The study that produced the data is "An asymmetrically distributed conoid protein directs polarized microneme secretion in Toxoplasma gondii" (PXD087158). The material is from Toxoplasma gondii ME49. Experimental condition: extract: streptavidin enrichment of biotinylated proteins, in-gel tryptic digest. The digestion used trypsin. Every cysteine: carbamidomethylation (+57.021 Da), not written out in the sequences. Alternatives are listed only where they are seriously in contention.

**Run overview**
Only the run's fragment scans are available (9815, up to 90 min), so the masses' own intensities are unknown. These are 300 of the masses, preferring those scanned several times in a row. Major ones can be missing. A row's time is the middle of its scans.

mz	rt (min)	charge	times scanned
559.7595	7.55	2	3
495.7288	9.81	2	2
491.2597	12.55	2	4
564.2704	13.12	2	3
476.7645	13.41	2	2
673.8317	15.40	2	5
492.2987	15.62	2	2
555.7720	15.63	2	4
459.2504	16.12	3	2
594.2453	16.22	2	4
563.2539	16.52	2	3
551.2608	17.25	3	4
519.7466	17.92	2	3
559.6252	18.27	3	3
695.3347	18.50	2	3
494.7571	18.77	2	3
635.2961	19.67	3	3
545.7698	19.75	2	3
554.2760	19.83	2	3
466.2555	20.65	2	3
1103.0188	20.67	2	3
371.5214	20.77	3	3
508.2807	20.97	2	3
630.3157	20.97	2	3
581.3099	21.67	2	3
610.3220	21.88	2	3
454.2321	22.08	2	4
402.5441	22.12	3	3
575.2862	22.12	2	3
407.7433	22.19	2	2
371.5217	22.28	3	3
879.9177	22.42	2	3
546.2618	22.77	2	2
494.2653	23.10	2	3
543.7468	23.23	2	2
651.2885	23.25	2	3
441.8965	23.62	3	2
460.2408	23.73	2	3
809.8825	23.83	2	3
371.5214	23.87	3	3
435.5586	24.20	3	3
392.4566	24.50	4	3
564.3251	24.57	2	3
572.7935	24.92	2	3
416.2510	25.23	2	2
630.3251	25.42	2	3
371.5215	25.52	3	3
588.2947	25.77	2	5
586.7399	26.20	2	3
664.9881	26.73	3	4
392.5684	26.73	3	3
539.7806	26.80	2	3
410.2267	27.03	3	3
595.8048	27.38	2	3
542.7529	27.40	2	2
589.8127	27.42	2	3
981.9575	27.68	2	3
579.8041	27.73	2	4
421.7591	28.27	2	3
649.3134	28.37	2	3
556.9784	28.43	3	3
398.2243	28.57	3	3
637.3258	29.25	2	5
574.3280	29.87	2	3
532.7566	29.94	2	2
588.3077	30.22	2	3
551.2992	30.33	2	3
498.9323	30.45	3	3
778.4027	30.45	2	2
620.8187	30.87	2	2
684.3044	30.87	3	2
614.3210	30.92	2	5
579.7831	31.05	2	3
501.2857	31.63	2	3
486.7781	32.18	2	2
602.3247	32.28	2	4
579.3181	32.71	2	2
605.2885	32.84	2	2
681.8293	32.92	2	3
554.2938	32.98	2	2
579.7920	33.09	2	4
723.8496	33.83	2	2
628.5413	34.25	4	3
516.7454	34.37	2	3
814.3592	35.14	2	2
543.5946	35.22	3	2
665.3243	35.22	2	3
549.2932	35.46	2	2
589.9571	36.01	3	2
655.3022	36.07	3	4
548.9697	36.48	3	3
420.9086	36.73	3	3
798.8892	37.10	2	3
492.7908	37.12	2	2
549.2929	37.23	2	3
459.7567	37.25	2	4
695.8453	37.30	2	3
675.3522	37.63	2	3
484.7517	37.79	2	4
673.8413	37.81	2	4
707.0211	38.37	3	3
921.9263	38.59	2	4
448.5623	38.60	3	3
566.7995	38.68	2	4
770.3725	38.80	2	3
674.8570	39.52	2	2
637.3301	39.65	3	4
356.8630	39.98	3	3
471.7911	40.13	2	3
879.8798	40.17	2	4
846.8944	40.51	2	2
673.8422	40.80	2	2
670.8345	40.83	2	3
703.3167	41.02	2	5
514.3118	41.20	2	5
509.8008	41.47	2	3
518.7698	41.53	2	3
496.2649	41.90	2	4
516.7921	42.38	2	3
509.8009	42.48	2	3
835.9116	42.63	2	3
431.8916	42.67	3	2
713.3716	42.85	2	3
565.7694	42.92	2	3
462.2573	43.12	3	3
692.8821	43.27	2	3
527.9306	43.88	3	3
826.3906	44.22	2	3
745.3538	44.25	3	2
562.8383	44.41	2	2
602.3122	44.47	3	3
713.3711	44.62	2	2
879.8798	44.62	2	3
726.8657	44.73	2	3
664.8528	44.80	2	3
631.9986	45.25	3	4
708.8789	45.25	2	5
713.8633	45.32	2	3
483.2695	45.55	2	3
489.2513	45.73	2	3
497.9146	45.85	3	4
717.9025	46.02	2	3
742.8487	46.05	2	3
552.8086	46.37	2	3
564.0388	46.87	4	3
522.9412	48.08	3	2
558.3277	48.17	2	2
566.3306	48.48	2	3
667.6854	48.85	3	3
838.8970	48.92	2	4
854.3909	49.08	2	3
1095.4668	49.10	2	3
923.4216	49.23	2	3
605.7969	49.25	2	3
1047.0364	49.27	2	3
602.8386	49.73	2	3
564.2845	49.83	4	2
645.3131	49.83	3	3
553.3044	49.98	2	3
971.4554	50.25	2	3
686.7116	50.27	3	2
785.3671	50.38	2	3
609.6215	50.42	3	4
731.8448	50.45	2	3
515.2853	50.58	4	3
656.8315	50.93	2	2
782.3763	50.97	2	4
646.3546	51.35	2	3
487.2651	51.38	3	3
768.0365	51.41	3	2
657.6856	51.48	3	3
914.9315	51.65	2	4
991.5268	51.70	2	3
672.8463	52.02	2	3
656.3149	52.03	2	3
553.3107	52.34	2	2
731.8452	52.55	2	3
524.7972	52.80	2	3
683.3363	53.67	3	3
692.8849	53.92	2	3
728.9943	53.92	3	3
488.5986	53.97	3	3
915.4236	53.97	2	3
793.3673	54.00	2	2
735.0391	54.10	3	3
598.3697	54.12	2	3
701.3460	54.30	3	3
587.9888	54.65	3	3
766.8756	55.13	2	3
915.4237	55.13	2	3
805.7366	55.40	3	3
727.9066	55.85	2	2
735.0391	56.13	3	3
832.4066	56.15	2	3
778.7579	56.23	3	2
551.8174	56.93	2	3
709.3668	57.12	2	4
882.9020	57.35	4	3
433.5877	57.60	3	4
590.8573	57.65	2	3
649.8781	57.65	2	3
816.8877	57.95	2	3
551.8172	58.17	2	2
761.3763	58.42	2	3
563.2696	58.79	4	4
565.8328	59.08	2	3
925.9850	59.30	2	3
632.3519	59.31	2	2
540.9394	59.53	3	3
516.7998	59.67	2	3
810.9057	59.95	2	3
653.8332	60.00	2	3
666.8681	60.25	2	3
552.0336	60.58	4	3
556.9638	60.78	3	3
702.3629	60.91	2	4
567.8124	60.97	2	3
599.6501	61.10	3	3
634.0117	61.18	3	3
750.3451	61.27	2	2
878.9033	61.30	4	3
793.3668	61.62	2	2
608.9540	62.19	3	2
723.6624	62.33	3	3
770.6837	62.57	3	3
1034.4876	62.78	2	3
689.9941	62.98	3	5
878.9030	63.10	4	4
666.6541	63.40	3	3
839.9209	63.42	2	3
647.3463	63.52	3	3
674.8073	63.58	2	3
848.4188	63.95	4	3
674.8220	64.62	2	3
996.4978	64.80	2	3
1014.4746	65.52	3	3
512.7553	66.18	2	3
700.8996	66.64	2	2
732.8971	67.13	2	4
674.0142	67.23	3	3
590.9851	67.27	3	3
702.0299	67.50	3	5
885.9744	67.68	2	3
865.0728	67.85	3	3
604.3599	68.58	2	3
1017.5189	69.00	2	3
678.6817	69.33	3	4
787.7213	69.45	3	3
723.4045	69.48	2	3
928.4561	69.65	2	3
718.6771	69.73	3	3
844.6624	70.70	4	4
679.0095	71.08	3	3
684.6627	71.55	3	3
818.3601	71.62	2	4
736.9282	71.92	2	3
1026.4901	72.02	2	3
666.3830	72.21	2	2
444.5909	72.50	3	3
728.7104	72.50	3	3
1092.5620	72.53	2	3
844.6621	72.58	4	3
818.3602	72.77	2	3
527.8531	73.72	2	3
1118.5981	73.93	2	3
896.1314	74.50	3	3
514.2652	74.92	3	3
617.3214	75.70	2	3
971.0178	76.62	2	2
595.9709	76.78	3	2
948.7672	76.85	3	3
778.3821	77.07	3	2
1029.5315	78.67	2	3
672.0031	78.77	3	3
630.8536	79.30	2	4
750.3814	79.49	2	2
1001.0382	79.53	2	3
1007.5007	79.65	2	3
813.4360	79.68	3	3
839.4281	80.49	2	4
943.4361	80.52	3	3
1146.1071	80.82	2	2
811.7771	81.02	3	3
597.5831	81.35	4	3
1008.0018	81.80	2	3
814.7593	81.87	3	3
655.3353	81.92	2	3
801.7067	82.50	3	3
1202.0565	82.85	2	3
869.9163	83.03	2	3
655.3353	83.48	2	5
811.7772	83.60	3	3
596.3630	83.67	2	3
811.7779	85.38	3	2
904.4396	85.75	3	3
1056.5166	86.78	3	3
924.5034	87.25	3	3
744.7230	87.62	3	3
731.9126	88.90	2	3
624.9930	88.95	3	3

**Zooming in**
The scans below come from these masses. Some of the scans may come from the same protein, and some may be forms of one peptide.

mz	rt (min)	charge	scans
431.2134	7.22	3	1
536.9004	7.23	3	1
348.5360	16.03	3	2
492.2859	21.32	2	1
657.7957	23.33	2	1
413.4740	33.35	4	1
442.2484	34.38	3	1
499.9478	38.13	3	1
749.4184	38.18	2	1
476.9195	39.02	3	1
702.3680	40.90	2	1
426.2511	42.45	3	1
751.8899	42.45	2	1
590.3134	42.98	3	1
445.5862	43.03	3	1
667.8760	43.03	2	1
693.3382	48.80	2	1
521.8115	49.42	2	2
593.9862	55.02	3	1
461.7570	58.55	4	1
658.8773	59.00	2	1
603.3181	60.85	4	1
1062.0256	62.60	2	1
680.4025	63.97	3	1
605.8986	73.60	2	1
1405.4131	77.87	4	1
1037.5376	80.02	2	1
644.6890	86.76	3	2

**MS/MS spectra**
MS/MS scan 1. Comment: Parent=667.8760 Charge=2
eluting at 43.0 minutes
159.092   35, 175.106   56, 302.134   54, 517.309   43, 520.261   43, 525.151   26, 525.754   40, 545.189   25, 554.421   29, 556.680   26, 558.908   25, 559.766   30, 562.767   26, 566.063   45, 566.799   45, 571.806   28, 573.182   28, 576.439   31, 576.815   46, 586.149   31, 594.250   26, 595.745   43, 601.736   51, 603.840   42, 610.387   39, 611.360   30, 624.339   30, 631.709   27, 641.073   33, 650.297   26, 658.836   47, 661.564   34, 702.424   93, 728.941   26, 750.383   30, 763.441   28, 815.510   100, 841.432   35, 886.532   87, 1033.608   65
Peaks accounted for: y6 (702.424), y7 +L (815.510), y8 +A (886.532), y9 +F (1033.608), y9++ (517.309), b3 +SDV (302.134), b11-H2O++ (571.806)
Ranking:
- SDVFALGQTLKR - strong, 90%

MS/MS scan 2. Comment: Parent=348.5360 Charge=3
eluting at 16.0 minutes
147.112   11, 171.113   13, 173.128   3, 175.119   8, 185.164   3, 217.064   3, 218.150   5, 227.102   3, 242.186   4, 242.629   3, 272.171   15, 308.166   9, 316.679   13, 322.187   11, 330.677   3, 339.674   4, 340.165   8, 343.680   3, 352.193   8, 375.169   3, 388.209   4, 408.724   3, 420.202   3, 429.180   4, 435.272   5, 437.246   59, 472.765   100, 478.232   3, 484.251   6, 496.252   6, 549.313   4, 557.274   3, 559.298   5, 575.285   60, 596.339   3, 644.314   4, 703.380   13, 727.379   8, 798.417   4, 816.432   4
Peaks accounted for: y1 +K (147.112), y2 +A (218.150), y4 +EM (478.232), y5 +P (575.285), y6 +K (703.380), y6++ (352.193), y8++ +GL (437.246), y9++ +A (472.765), b2 +VA (171.113), y5-H2O (557.274), y6-NH3++ (343.680), internal PE (227.102), internal LK (242.186), internal PEMA (429.180)
Ranking:
- VAGLKPEMAK - very strong, 99%

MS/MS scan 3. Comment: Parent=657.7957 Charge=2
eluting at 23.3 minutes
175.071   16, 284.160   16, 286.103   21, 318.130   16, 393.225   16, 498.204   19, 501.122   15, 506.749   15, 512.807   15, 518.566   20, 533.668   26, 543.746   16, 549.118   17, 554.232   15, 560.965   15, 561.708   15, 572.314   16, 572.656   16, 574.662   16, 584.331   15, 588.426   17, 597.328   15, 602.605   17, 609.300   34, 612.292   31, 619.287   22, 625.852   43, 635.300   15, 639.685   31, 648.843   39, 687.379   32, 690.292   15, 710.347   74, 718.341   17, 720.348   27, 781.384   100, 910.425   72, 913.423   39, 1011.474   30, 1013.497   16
Peaks accounted for: y3 +FAR (393.225), y5 +SE (609.300), y6 +T (710.347), y7 +A (781.384), y8 +E (910.425), y9 +T (1011.474), b2 +SS (175.071), b3-H2O (286.103), internal SET (318.130)
Ranking:
- SSETEATSEFAR - very strong, 99%

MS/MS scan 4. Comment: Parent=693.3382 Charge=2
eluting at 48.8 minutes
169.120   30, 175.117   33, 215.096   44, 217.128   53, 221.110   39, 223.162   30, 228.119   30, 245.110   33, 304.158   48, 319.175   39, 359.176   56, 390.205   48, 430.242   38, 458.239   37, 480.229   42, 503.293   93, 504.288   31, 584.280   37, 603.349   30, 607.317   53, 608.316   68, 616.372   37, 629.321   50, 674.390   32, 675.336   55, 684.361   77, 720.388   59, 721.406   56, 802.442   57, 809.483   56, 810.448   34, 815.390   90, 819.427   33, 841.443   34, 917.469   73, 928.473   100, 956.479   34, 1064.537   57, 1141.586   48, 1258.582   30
Peaks accounted for: y1 +R (175.117), y5 (503.293), y6 +L (616.372), y8 +GE (802.442), y9 +D (917.469), y10 +F (1064.537)
Ranking:
- YGTFDGELISAGR - very strong, 99%

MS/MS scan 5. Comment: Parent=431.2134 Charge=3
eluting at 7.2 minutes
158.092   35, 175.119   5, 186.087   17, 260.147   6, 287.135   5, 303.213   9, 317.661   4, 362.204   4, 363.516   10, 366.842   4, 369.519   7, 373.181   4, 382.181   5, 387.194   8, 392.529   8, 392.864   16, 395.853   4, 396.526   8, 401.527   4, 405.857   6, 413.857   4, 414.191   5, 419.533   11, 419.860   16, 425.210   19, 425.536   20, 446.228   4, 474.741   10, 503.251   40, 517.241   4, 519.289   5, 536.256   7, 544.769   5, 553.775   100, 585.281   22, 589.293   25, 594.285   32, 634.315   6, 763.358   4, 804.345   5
Peaks accounted for: y1 +R (175.119), y2 +K (303.213), y4 +SE (519.289), y4++ (260.147), y5 +D (634.315), y5++ (317.661), y6 +E (763.358), y6++ (382.181), y7++ +K (446.228), y8++ +G (474.741), y9++ +G (503.251), y10++ +T (553.775), y10+++ (369.519), y11++ +A (589.293), b2 +NA (186.087), b3 +T (287.135), y6-H2O++ (373.181), y10-H2O++ (544.769), a2 (158.092), p-H2O+++ (425.210), p-NH3+++ (425.536)
Ranking:
- NATGGKEDSEKR - very strong, 99%

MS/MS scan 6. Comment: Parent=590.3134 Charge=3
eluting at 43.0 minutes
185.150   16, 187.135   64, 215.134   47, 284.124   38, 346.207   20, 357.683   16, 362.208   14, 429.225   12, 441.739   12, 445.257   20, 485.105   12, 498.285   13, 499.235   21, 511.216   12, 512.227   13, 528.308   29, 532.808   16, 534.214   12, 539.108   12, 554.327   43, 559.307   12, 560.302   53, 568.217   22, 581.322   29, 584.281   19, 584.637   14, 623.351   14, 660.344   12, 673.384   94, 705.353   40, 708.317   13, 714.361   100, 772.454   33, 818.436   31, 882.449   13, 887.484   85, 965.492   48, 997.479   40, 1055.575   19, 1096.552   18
Peaks accounted for: y3 +AQK (346.207), y5 +DV (560.302), y6 +I (673.384), y7 +V (772.454), y8 +D (887.484), y10 +PA (1055.575), b5 (554.327), b6 +C (714.361), b6++ (357.683), b8 +PA (882.449), b9 +D (997.479), b9++ (499.235), b10 +V (1096.552), p-NH3+++ (584.637), internal PAD (284.124)
Ranking:
- KPQSICPADVIDVAQK - strong, 90%

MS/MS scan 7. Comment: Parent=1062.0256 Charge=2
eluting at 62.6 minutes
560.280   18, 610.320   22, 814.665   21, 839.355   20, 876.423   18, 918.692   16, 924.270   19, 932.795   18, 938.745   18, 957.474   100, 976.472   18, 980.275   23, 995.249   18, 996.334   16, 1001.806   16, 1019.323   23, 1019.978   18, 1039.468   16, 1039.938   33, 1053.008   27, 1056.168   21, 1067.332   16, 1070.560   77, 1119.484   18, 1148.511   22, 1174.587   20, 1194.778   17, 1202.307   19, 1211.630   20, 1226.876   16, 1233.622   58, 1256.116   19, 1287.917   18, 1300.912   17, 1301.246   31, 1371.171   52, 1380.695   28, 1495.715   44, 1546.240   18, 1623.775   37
Peaks accounted for: y4 (560.280), y8 (957.474), y9 +L (1070.560), y10 +Y (1233.622), y11 +F (1380.695), y12 +D (1495.715), y14 +GA (1623.775), b7-H2O (610.320)
Ranking:
- GTLVEGADFYLPTAQEQQR - strong, 90%

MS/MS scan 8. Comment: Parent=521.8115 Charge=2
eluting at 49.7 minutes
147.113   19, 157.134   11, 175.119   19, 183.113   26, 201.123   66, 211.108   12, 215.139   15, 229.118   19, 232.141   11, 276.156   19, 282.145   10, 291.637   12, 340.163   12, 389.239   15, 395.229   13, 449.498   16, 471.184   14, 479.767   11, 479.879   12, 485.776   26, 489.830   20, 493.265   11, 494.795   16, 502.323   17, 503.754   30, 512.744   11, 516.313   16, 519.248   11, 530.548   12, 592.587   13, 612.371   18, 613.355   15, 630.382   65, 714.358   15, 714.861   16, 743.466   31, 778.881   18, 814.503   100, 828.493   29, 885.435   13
Peaks accounted for: y1 +K (147.113), y2 +E (276.156), y3 +L (389.239), y4 +L (502.323), y5 +Q (630.382), y6 +L (743.466), y7 +A (814.503), b2 +EV (229.118), y5-H2O (612.371), y5-NH3 (613.355), b2-H2O (211.108), b3-H2O (282.145), b4-H2O (395.229), a2 (201.123)
Ranking:
- EVALQLLEK - very strong, 99%

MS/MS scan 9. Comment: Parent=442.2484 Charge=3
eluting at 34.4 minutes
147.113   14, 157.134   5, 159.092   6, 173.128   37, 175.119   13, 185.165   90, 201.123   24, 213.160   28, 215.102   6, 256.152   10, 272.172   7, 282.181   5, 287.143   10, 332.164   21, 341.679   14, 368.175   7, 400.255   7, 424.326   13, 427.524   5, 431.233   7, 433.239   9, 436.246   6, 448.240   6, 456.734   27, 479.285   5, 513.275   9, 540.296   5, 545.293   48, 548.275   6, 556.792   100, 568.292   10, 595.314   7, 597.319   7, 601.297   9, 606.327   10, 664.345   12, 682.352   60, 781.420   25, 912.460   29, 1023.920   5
Peaks accounted for: y1 +K (147.113), y4 +ETA (448.240), y5 +P (545.293), y6 +H (682.352), y6++ (341.679), y7 +V (781.420), y8 +M (912.460), y8++ (456.734), y9++ +L (513.275), y10++ +S (556.792), y11++ +V (606.327), b2 +LV (213.160), y2-NH3 (201.123), y6-H2O (664.345), y10-NH3++ (548.275), y11-H2O++ (597.319), b3-H2O (282.181), a2 (185.165), p-H2O+++ (436.246), internal SLM (332.164), internal MVH (368.175), internal VSLM (431.233)
Ranking:
- LVSLMVHPETAK - very strong, 99%

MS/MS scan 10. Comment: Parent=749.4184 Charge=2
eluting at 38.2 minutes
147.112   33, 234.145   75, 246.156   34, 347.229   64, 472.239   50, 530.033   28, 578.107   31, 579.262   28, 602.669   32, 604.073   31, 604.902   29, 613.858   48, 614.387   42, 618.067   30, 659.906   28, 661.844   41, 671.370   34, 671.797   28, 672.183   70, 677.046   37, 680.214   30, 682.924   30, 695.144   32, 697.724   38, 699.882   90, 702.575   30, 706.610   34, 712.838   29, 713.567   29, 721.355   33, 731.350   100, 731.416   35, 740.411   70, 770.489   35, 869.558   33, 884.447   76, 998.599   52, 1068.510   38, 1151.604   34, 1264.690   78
Peaks accounted for: y1 +K (147.112), y2 +S (234.145), y3 +I (347.229), y6 +PGI (614.387), y7 +R (770.489), y8 +V (869.558), y9 +E (998.599), y11++ +DI (613.858), y12++ +D (671.370), y13++ +G (699.882), b8 (884.447), b11 +PGI (1151.604), b12 +I (1264.690), p-H2O++ (740.411)
Ranking:
- VGDDIEVRPGIISK - very strong, 99%

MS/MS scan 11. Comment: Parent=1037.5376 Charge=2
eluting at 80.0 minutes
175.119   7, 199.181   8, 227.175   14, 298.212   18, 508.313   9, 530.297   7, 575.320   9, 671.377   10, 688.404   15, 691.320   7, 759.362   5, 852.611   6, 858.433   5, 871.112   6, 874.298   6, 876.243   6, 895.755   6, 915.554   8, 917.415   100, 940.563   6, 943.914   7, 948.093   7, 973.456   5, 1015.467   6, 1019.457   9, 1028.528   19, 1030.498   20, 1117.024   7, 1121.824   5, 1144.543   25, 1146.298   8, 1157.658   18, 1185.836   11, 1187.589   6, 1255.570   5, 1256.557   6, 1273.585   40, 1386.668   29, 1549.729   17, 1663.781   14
Peaks accounted for: y1 +R (175.119), y5 (691.320), y7 +PE (917.415), y8 +L (1030.498), y9 +N (1144.543), y10 +E (1273.585), y11 +L (1386.668), y12 +Y (1549.729), y13 +N (1663.781), b2 +LL (227.175), b3 +A (298.212), b6 +LNY (688.404), b10 (1157.658), y10-H2O (1255.570), y10-NH3 (1256.557), b5-NH3 (508.313), b6-NH3 (671.377), a2 (199.181), p-H2O++ (1028.528)
Ranking:
- LLALNYLENLPENEICR - very strong, 99%

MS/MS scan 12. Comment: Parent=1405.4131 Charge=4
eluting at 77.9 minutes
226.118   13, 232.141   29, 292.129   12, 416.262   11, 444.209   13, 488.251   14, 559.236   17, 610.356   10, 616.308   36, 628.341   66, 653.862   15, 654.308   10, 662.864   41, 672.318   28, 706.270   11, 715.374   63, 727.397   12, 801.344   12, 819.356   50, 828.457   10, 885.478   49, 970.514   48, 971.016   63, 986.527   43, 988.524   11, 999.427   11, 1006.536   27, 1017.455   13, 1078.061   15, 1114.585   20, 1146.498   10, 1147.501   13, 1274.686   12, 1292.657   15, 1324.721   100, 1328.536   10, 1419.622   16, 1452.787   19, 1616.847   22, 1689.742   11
Peaks accounted for: none
Ranking: unknown

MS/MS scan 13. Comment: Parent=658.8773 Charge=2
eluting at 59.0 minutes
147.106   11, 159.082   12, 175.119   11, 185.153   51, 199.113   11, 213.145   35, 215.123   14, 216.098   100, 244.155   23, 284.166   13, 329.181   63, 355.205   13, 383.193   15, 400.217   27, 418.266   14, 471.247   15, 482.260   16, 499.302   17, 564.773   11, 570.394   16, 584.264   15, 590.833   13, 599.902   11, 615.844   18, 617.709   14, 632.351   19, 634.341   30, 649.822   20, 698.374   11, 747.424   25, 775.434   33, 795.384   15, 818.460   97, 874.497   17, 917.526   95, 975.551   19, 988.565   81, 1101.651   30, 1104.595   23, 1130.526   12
Peaks accounted for: y4 (418.266), y6 +TD (634.341), y7 +L (747.424), y8 +A (818.460), y9 +V (917.526), y10 +A (988.565), y11 +L (1101.651), b2 +TN (216.098), b3 +L (329.181), b4 +A (400.217), b4-NH3 (383.193), b5-NH3 (482.260)
Ranking:
- TNLAVALTDLGTK - very strong, 99%

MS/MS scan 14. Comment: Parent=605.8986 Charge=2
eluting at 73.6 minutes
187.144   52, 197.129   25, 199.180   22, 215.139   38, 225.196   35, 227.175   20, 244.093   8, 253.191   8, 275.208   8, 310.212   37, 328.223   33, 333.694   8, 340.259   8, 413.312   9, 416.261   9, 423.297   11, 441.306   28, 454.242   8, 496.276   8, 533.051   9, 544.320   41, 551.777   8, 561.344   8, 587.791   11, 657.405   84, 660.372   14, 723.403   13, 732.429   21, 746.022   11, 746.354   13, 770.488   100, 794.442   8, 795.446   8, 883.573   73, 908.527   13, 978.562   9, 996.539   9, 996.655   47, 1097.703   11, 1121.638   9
Peaks accounted for: y3 +QIR (416.261), y4 +Q (544.320), y5 +L (657.405), y6 +I (770.488), y7 +L (883.573), y8 +L (996.655), y9 +T (1097.703), b2 +IT (215.139), b3 +L (328.223), b4 +L (441.306), b2-H2O (197.129), b3-H2O (310.212), b4-H2O (423.297), a2 (187.144), a4 (413.312), internal LL-CO (199.180), internal LL (227.175), internal LLI (340.259)
Ranking:
- ITLLILQQIR - very strong, 99%

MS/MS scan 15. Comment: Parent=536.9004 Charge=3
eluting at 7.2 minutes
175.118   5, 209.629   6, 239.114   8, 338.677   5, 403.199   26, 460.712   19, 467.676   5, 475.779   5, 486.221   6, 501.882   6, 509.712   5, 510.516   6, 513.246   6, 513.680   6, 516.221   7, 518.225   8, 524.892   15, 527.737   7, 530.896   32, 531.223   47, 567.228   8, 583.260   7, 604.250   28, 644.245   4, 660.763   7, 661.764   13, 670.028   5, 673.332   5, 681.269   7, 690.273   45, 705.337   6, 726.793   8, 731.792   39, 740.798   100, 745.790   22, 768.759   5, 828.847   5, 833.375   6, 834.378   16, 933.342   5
Peaks accounted for: y1 +R (175.118), y3++ +SR (209.629), y6++ +SGN (338.677), y7++ +E (403.199), y8++ +D (460.712), y9++ +D (518.225), y11++ +GD (604.250), y12++ +D (661.764), y13++ +G (690.273), y14++ +T (740.798), b9 (933.342), y9-NH3++ (509.712), y10-NH3++ (567.228), y13-H2O++ (681.269), y14-H2O++ (731.792), p-H2O+++ (530.896), p-NH3+++ (531.223)
Ranking:
- KTGDGDDDESGNSRR - very strong, 99%

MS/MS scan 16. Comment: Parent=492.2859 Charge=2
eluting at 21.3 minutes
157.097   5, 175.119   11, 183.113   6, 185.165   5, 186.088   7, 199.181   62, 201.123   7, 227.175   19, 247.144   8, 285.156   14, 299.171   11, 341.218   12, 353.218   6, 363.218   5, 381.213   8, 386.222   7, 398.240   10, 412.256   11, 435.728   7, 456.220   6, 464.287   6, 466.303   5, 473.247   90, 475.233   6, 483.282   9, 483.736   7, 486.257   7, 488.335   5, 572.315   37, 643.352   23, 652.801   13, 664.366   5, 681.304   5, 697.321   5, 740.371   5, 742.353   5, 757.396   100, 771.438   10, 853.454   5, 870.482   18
Peaks accounted for: y1 +R (175.119), y4 +PNS (473.247), y5 +V (572.315), y6 +A (643.352), y7 +N (757.396), y8 +L (870.482), b2 +IL (227.175), b3 +N (341.218), b4 +A (412.256), y4-NH3 (456.220), y7-NH3 (740.371), y8-NH3 (853.454), a2 (199.181), p-H2O++ (483.282), internal NA (186.088), internal NAV (285.156), internal LNA (299.171), internal LNAV (398.240)
Ranking:
- ILNAVPNSR - very strong, 99%

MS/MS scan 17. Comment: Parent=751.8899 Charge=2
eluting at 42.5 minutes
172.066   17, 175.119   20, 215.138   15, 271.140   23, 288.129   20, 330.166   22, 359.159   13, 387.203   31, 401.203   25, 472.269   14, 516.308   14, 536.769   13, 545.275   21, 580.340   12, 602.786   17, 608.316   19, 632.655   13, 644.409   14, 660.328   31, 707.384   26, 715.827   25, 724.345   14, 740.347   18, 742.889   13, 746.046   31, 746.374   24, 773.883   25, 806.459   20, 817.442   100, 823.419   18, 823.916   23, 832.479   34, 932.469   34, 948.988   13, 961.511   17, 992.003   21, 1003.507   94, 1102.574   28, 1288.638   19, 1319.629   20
Peaks accounted for: y1 +R (175.119), y7 (817.442), y8 +D (932.469), y9 +A (1003.507), y10 +V (1102.574), y12 +DA (1288.638), b2 +IT (215.138), b3 +D (330.166), b4 +A (401.203), p-H2O++ (742.889)
Ranking:
- ITDAVADPLTTTER - very strong, 99%

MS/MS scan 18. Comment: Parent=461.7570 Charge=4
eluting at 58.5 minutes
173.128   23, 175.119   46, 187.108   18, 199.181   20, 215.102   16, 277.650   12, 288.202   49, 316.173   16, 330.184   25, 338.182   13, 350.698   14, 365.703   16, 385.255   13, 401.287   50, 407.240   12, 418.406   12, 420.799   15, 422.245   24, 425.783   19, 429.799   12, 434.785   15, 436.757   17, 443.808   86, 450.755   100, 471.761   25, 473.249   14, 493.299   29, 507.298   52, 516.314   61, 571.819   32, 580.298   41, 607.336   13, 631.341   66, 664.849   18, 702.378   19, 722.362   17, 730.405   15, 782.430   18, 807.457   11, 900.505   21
Peaks accounted for: y1 +R (175.119), y2 +L (288.202), y3 +L (401.287), y4 +D (516.314), y5 +D (631.341), y5++ (316.173), y6 +A (702.378), b3 +SIH (338.182), b6++ +LAH (330.184), b7 +A (730.405), b7++ (365.703), b8++ +L (422.245), b9 +G (900.505), b9++ (450.755), b10++ +L (507.298), b11++ +E (571.819), b12++ +A (607.336), b13++ +D (664.849), b14++ +D (722.362), a2 (173.128)
Ranking:
- SIHLAHALGLEADDLLR - very strong, 99%

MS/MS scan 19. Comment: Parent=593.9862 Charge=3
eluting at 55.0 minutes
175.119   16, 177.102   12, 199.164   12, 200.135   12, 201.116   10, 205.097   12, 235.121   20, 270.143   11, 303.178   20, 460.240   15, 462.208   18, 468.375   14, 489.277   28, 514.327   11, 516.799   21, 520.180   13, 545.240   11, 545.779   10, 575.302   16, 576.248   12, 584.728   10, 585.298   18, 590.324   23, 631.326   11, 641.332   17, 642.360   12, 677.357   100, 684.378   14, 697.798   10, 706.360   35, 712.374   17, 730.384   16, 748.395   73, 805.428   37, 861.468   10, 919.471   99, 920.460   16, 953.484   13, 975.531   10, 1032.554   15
Peaks accounted for: y1 +R (175.119), y3 +GA (303.178), y5 +SV (489.277), y6 +T (590.324), y7 +S (677.357), y8 +A (748.395), y10 +NI (975.531), b6 (706.360), b7 +V (805.428), b8 +N (919.471), b8++ (460.240), b9 +I (1032.554), y8-H2O (730.384)
Ranking:
- KGEFLMVNIASTSVGAR - very strong, 99%

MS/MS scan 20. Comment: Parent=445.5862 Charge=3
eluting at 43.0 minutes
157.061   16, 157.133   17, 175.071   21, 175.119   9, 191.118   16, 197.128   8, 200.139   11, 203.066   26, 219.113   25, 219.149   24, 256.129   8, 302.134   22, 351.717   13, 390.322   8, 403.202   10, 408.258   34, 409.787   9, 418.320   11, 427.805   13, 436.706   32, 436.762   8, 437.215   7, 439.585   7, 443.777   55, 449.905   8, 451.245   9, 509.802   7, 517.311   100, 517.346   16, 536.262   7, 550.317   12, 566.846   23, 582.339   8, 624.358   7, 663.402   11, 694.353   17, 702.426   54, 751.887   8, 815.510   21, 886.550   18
Same neutral mass as scan 1, at another charge and at about the same time. The peaks in common include that scan's b3, y6, y7, y8 and y9++.
Peaks accounted for: y1 +R (175.119), y4 +TLK (517.346), y6 +GQ (702.426), y6++ (351.717), y7 +L (815.510), y7++ (408.258), y8 +A (886.550), y8++ (443.777), y9++ +F (517.311), y10++ +V (566.846), y11++ +D (624.358), b2 +SD (203.066), b3 +V (302.134), y3-NH3++ (200.139), a2 (175.071), p-H2O+++ (439.585), internal FA-CO (191.118), internal FA (219.113)
Ranking:
- SDVFALGQTLKR - very strong, 99%

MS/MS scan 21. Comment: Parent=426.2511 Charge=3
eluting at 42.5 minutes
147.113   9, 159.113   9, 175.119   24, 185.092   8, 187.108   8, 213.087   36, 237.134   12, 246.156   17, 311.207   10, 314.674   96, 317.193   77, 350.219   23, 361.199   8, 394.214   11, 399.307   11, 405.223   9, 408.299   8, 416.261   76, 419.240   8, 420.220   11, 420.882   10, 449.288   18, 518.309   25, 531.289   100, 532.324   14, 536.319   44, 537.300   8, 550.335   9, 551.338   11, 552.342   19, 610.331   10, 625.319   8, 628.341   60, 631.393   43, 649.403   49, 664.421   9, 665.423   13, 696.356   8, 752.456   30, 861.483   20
Peaks accounted for: y1 +R (175.119), y2 +A (246.156), y3 +A (317.193), y4 +V (416.261), y5 +D (531.289), y6 +P (628.341), y6++ (314.674), b3 +IVH (350.219), b4 +V (449.288), b5 +S (536.319), b6 +L (649.403), b8 +PD (861.483), y6-H2O (610.331), b5-H2O (518.309), b6-H2O (631.393), internal VS-CO (159.113), internal PD-CO (185.092), internal VS (187.108), internal PD (213.087), internal VH (237.134)
Ranking:
- IVHVSLPDVAAR - very strong, 99%

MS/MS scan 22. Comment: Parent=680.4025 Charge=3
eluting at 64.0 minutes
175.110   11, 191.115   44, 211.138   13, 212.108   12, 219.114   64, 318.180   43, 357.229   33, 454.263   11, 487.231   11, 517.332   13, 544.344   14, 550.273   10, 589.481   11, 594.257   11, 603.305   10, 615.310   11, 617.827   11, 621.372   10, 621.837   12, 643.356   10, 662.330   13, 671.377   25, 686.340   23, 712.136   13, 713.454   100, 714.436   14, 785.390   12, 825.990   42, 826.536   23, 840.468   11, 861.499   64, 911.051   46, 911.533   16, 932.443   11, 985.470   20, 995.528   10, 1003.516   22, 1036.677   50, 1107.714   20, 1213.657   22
Peaks accounted for: y5 (517.332), y7 +PV (713.454), y7++ (357.229), y8 +I (826.536), y10 +PI (1036.677), y11 +A (1107.714), y17++ (825.990), y18++ +A (861.499), y19++ +V (911.051), b2 +AF (219.114), b3 +V (318.180), b11 (1003.516), b13 +PI (1213.657), a2 (191.115), internal PVSAV (454.263)
Ranking:
- AFVAGTAADKAPIIPVSAVLK - strong, 90%

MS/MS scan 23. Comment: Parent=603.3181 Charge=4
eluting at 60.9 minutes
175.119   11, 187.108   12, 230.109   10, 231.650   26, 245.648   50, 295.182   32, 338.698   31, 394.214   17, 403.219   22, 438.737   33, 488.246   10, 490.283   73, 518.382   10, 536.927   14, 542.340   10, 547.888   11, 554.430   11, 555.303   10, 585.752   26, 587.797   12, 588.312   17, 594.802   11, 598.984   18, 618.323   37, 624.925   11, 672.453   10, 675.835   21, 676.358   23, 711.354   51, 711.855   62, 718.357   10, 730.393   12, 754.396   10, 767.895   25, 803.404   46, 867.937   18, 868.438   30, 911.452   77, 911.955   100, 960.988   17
Peaks accounted for: y1 +R (175.119), y8++ (488.246), y10++ +FI (618.323), y11++ +D (675.835), y12++ +A (711.354), y13++ +L (767.895), y15++ +EA (867.937), y16++ +S (911.452), y17++ +V (960.988), b4 (490.283), b4++ (245.648), b5++ +V (295.182), b6++ +S (338.698), b7++ +E (403.219), b8++ +A (438.737), b11++ +LAD (588.312), b7-H2O++ (394.214), internal VS (187.108), y12++ isotope (711.855), y15++ isotope (868.438), y16++ isotope (911.955)
Ranking:
- RVPHVSEALADFIGLDEETRR - very strong, 99%

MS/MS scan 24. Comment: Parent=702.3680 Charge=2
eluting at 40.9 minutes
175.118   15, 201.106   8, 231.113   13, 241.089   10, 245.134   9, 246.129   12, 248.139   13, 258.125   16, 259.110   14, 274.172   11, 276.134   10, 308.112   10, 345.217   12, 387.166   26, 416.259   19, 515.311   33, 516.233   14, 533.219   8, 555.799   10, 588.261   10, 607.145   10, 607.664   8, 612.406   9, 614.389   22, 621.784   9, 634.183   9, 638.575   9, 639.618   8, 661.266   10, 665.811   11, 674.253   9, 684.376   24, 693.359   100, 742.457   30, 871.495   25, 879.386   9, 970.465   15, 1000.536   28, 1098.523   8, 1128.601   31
Peaks accounted for: y1 +R (175.118), y3 +AV (345.217), y4 +A (416.259), y6 +VV (614.389), y7 +Q (742.457), y8 +E (871.495), y9 +E (1000.536), y10 +Q (1128.601), b2 +QF (276.134), y10-H2O++ (555.799), b2-H2O (258.125), b2-NH3 (259.110), b3-NH3 (387.166), b8-H2O (970.465), a2 (248.139), p-H2O++ (693.359)
Ranking:
- QFQEEQVVAAVR - very strong, 99%

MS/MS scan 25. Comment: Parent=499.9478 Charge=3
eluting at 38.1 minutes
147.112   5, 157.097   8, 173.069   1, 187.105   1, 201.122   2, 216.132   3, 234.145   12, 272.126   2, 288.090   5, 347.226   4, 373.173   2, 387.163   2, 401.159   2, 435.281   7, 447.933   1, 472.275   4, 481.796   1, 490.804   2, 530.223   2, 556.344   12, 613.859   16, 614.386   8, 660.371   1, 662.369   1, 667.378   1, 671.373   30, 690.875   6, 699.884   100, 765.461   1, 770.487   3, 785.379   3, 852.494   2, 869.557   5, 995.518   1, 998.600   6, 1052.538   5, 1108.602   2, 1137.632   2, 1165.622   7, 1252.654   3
The same neutral mass as scan 10, at another charge and at about the same time. Recurring here: that scan's y3, y6, y7, y8, y9, y11++, y12++ and y13++.
Peaks accounted for: y1 +K (147.112), y2 +S (234.145), y3 +I (347.226), y6 +PGI (614.386), y7 +R (770.487), y8 +V (869.557), y8++ (435.281), y9 +E (998.600), y10++ +I (556.344), y11++ +D (613.859), y12++ +D (671.373), y13++ +G (699.884), b2 +VG (157.097), b3 +D (272.126), y2-H2O (216.132), y9-H2O++ (490.804), y12-H2O++ (662.369), y13-H2O++ (690.875), internal IS (201.122)
Ranking:
- VGDDIEVRPGIISK - very strong, 99%

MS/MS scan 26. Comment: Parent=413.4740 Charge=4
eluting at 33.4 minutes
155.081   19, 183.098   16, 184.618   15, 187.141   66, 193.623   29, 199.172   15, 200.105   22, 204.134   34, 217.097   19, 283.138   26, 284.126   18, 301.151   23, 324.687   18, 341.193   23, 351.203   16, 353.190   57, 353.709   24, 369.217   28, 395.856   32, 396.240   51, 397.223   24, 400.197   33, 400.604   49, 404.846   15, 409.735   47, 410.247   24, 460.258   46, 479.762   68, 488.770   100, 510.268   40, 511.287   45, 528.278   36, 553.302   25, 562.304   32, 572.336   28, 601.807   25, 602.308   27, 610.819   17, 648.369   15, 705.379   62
Peaks accounted for: y2 +GK (204.134), y3 +H (341.193), y7 (705.379), y7++ (353.190), y8++ +I (409.735), y9++ +T (460.258), y10++ +G (488.770), y11++ +F (562.304), b2 +QA (200.105), b3 +T (301.151), b5 +IN (528.278), y10-H2O++ (479.762), y11-H2O++ (553.302), b3-H2O (283.138), b3-NH3 (284.126), b5-H2O (510.268)
Ranking:
- QATINFGTIGHVAHGK - very strong, 99%

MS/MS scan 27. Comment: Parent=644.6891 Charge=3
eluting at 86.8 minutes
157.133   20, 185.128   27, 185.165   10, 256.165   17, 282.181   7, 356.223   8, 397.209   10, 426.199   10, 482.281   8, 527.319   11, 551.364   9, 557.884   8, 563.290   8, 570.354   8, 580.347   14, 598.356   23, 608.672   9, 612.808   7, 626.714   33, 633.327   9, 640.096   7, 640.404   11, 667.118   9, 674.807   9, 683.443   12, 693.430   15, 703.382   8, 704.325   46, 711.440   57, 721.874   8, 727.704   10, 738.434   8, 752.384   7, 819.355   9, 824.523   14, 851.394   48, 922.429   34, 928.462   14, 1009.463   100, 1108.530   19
Peaks accounted for: y3 +SYK (397.209), y6 +GYS (704.325), y7 +F (851.394), y7++ (426.199), y8 +A (922.429), y9 +S (1009.463), y10 +V (1108.530), b2 +IA (185.128), b3 +A (256.165), b7 (598.356), b8 +L (711.440), b9 +L (824.523), b7-H2O (580.347), b8-H2O (693.430), a2 (157.133), a8 (683.443)
Ranking:
- IAALATGLLVSAFGYSSYK - very strong, 99%

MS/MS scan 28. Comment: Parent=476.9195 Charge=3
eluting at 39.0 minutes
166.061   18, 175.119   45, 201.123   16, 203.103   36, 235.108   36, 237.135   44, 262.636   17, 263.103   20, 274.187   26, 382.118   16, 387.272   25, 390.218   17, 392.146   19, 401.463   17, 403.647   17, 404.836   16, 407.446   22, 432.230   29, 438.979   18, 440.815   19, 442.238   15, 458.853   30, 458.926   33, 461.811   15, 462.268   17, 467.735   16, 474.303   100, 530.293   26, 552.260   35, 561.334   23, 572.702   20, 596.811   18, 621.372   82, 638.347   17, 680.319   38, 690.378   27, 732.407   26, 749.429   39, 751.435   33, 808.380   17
Peaks accounted for: y1 +R (175.119), y2 +V (274.187), y3 +L (387.272), y4 +S (474.303), y5 +F (621.372), y6 +Q (749.429), y10++ (596.811), b2 +VH (237.135), b5 +PSM (552.260), b6 +Q (680.319), b7 +Q (808.380), y6-NH3 (732.407), internal SL (201.123), internal FS (235.108)
Ranking:
- VHPSMQQFSLVR - very strong, 99%

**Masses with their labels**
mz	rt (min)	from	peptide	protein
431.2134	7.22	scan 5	NATGGKEDSEKR	HIT zinc finger protein (S8F8U6)
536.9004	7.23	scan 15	KTGDGDDDESGNSRR	Membrane protein FtsH1 (S8F7C1)
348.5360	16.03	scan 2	VAGLKPEMAK	protein-synthesizing GTPase (A0A125YRD3)
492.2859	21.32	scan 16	ILNAVPNSR	Probable UDP-N-acetylglucosamine--peptide N-acetylglucosaminyltransferase SPINDLY (A0A125YQJ1)
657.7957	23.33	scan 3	SSETEATSEFAR	RNA helicase (S8F7G6)
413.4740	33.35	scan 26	QATINFGTIGHVAHGK	protein-synthesizing GTPase (A0A125YRD3)
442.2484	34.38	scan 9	LVSLMVHPETAK	CRAL/TRIO domain-containing protein (S8F936)
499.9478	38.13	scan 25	VGDDIEVRPGIISK	protein-synthesizing GTPase (A0A125YRD3)
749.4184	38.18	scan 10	VGDDIEVRPGIISK	protein-synthesizing GTPase (A0A125YRD3)
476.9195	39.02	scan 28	VHPSMQQFSLVR	Aquaporin 1 (A0A7J6K0V1)
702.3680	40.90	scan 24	QFQEEQVVAAVR	HIT zinc finger protein (S8F8U6)
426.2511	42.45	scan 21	IVHVSLPDVAAR	Membrane protein FtsH1 (S8F7C1)
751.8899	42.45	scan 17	ITDAVADPLTTTER	Probable UDP-N-acetylglucosamine--peptide N-acetylglucosaminyltransferase SPINDLY (A0A125YQJ1)
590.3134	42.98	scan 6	KPQSICPADVIDVAQK	CRAL/TRIO domain-containing protein (S8F936)
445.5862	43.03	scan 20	SDVFALGQTLKR	ROP35
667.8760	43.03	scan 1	SDVFALGQTLKR	ROP35
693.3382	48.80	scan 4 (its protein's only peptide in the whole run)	YGTFDGELISAGR	Endonuclease/exonuclease/phosphatase family protein (A0A125YFF2) (rests on one peptide)
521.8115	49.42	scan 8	EVALQLLEK	Membrane protein FtsH1 (S8F7C1)
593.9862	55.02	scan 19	KGEFLMVNIASTSVGAR	protein-synthesizing GTPase (A0A125YRD3)
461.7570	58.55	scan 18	SIHLAHALGLEADDLLR	Aquaporin 1 (A0A7J6K0V1)
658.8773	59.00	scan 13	TNLAVALTDLGTK	Probable UDP-N-acetylglucosamine--peptide N-acetylglucosaminyltransferase SPINDLY (A0A125YQJ1)
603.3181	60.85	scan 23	RVPHVSEALADFIGLDEETRR	ROP35
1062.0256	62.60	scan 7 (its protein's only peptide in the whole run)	GTLVEGADFYLPTAQEQQR	Cytochrome c1, heme protein (A0A125YTU2) (rests on one peptide)
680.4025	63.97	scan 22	AFVAGTAADKAPIIPVSAVLK	protein-synthesizing GTPase (A0A125YRD3)
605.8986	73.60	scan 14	ITLLILQQIR	RON4
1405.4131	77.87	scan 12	not assigned	-
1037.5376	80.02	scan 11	LLALNYLENLPENEICR	Probable UDP-N-acetylglucosamine--peptide N-acetylglucosaminyltransferase SPINDLY (A0A125YQJ1)
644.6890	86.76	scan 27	IAALATGLLVSAFGYSSYK	ROP35

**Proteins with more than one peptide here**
- Scans 1, 20, 23 and 27: 3 peptides of Serine/threonine-protein kinase WNG1 (ROP35, A0A7J6K7Y0). These scans cover residues 294-312, 369-389 and 538-549 of its 640 residues.
- Scans 2, 10, 19, 22, 25 and 26: 5 peptides of protein-synthesizing GTPase (TGME49_235970, A0A125YRD3). These scans cover residues 33-48, 203-223, 284-297 and 394-420 of its 465 residues.
- Scans 5 and 24: 2 peptides of HIT zinc finger protein (TGME49_212840, S8F8U6). These scans cover residues 57-68 and 562-573 of its 588 residues.
- Scans 6 and 9: 2 peptides of CRAL/TRIO domain-containing protein (TGME49_203390, S8F936). These scans cover residues 227-242 and 350-361 of its 456 residues.
- Scans 8, 15 and 21: 3 peptides of Membrane protein FtsH1 (TGME49_259260, S8F7C1). These scans cover residues 517-528, 883-891 and 980-994 of its 1250 residues.
- Scans 11, 13, 16 and 17: 4 peptides of Probable UDP-N-acetylglucosamine--peptide N-acetylglucosaminyltransferase SPINDLY (TGME49_273500, A0A125YQJ1). These scans cover residues 244-256, 533-549, 732-745 and 805-813 of its 978 residues.
- Scans 18 and 28: 2 peptides of Aquaporin 1 (TGRH88_039160, A0A7J6K0V1). These scans cover residues 88-99 and 117-133 of its 396 residues.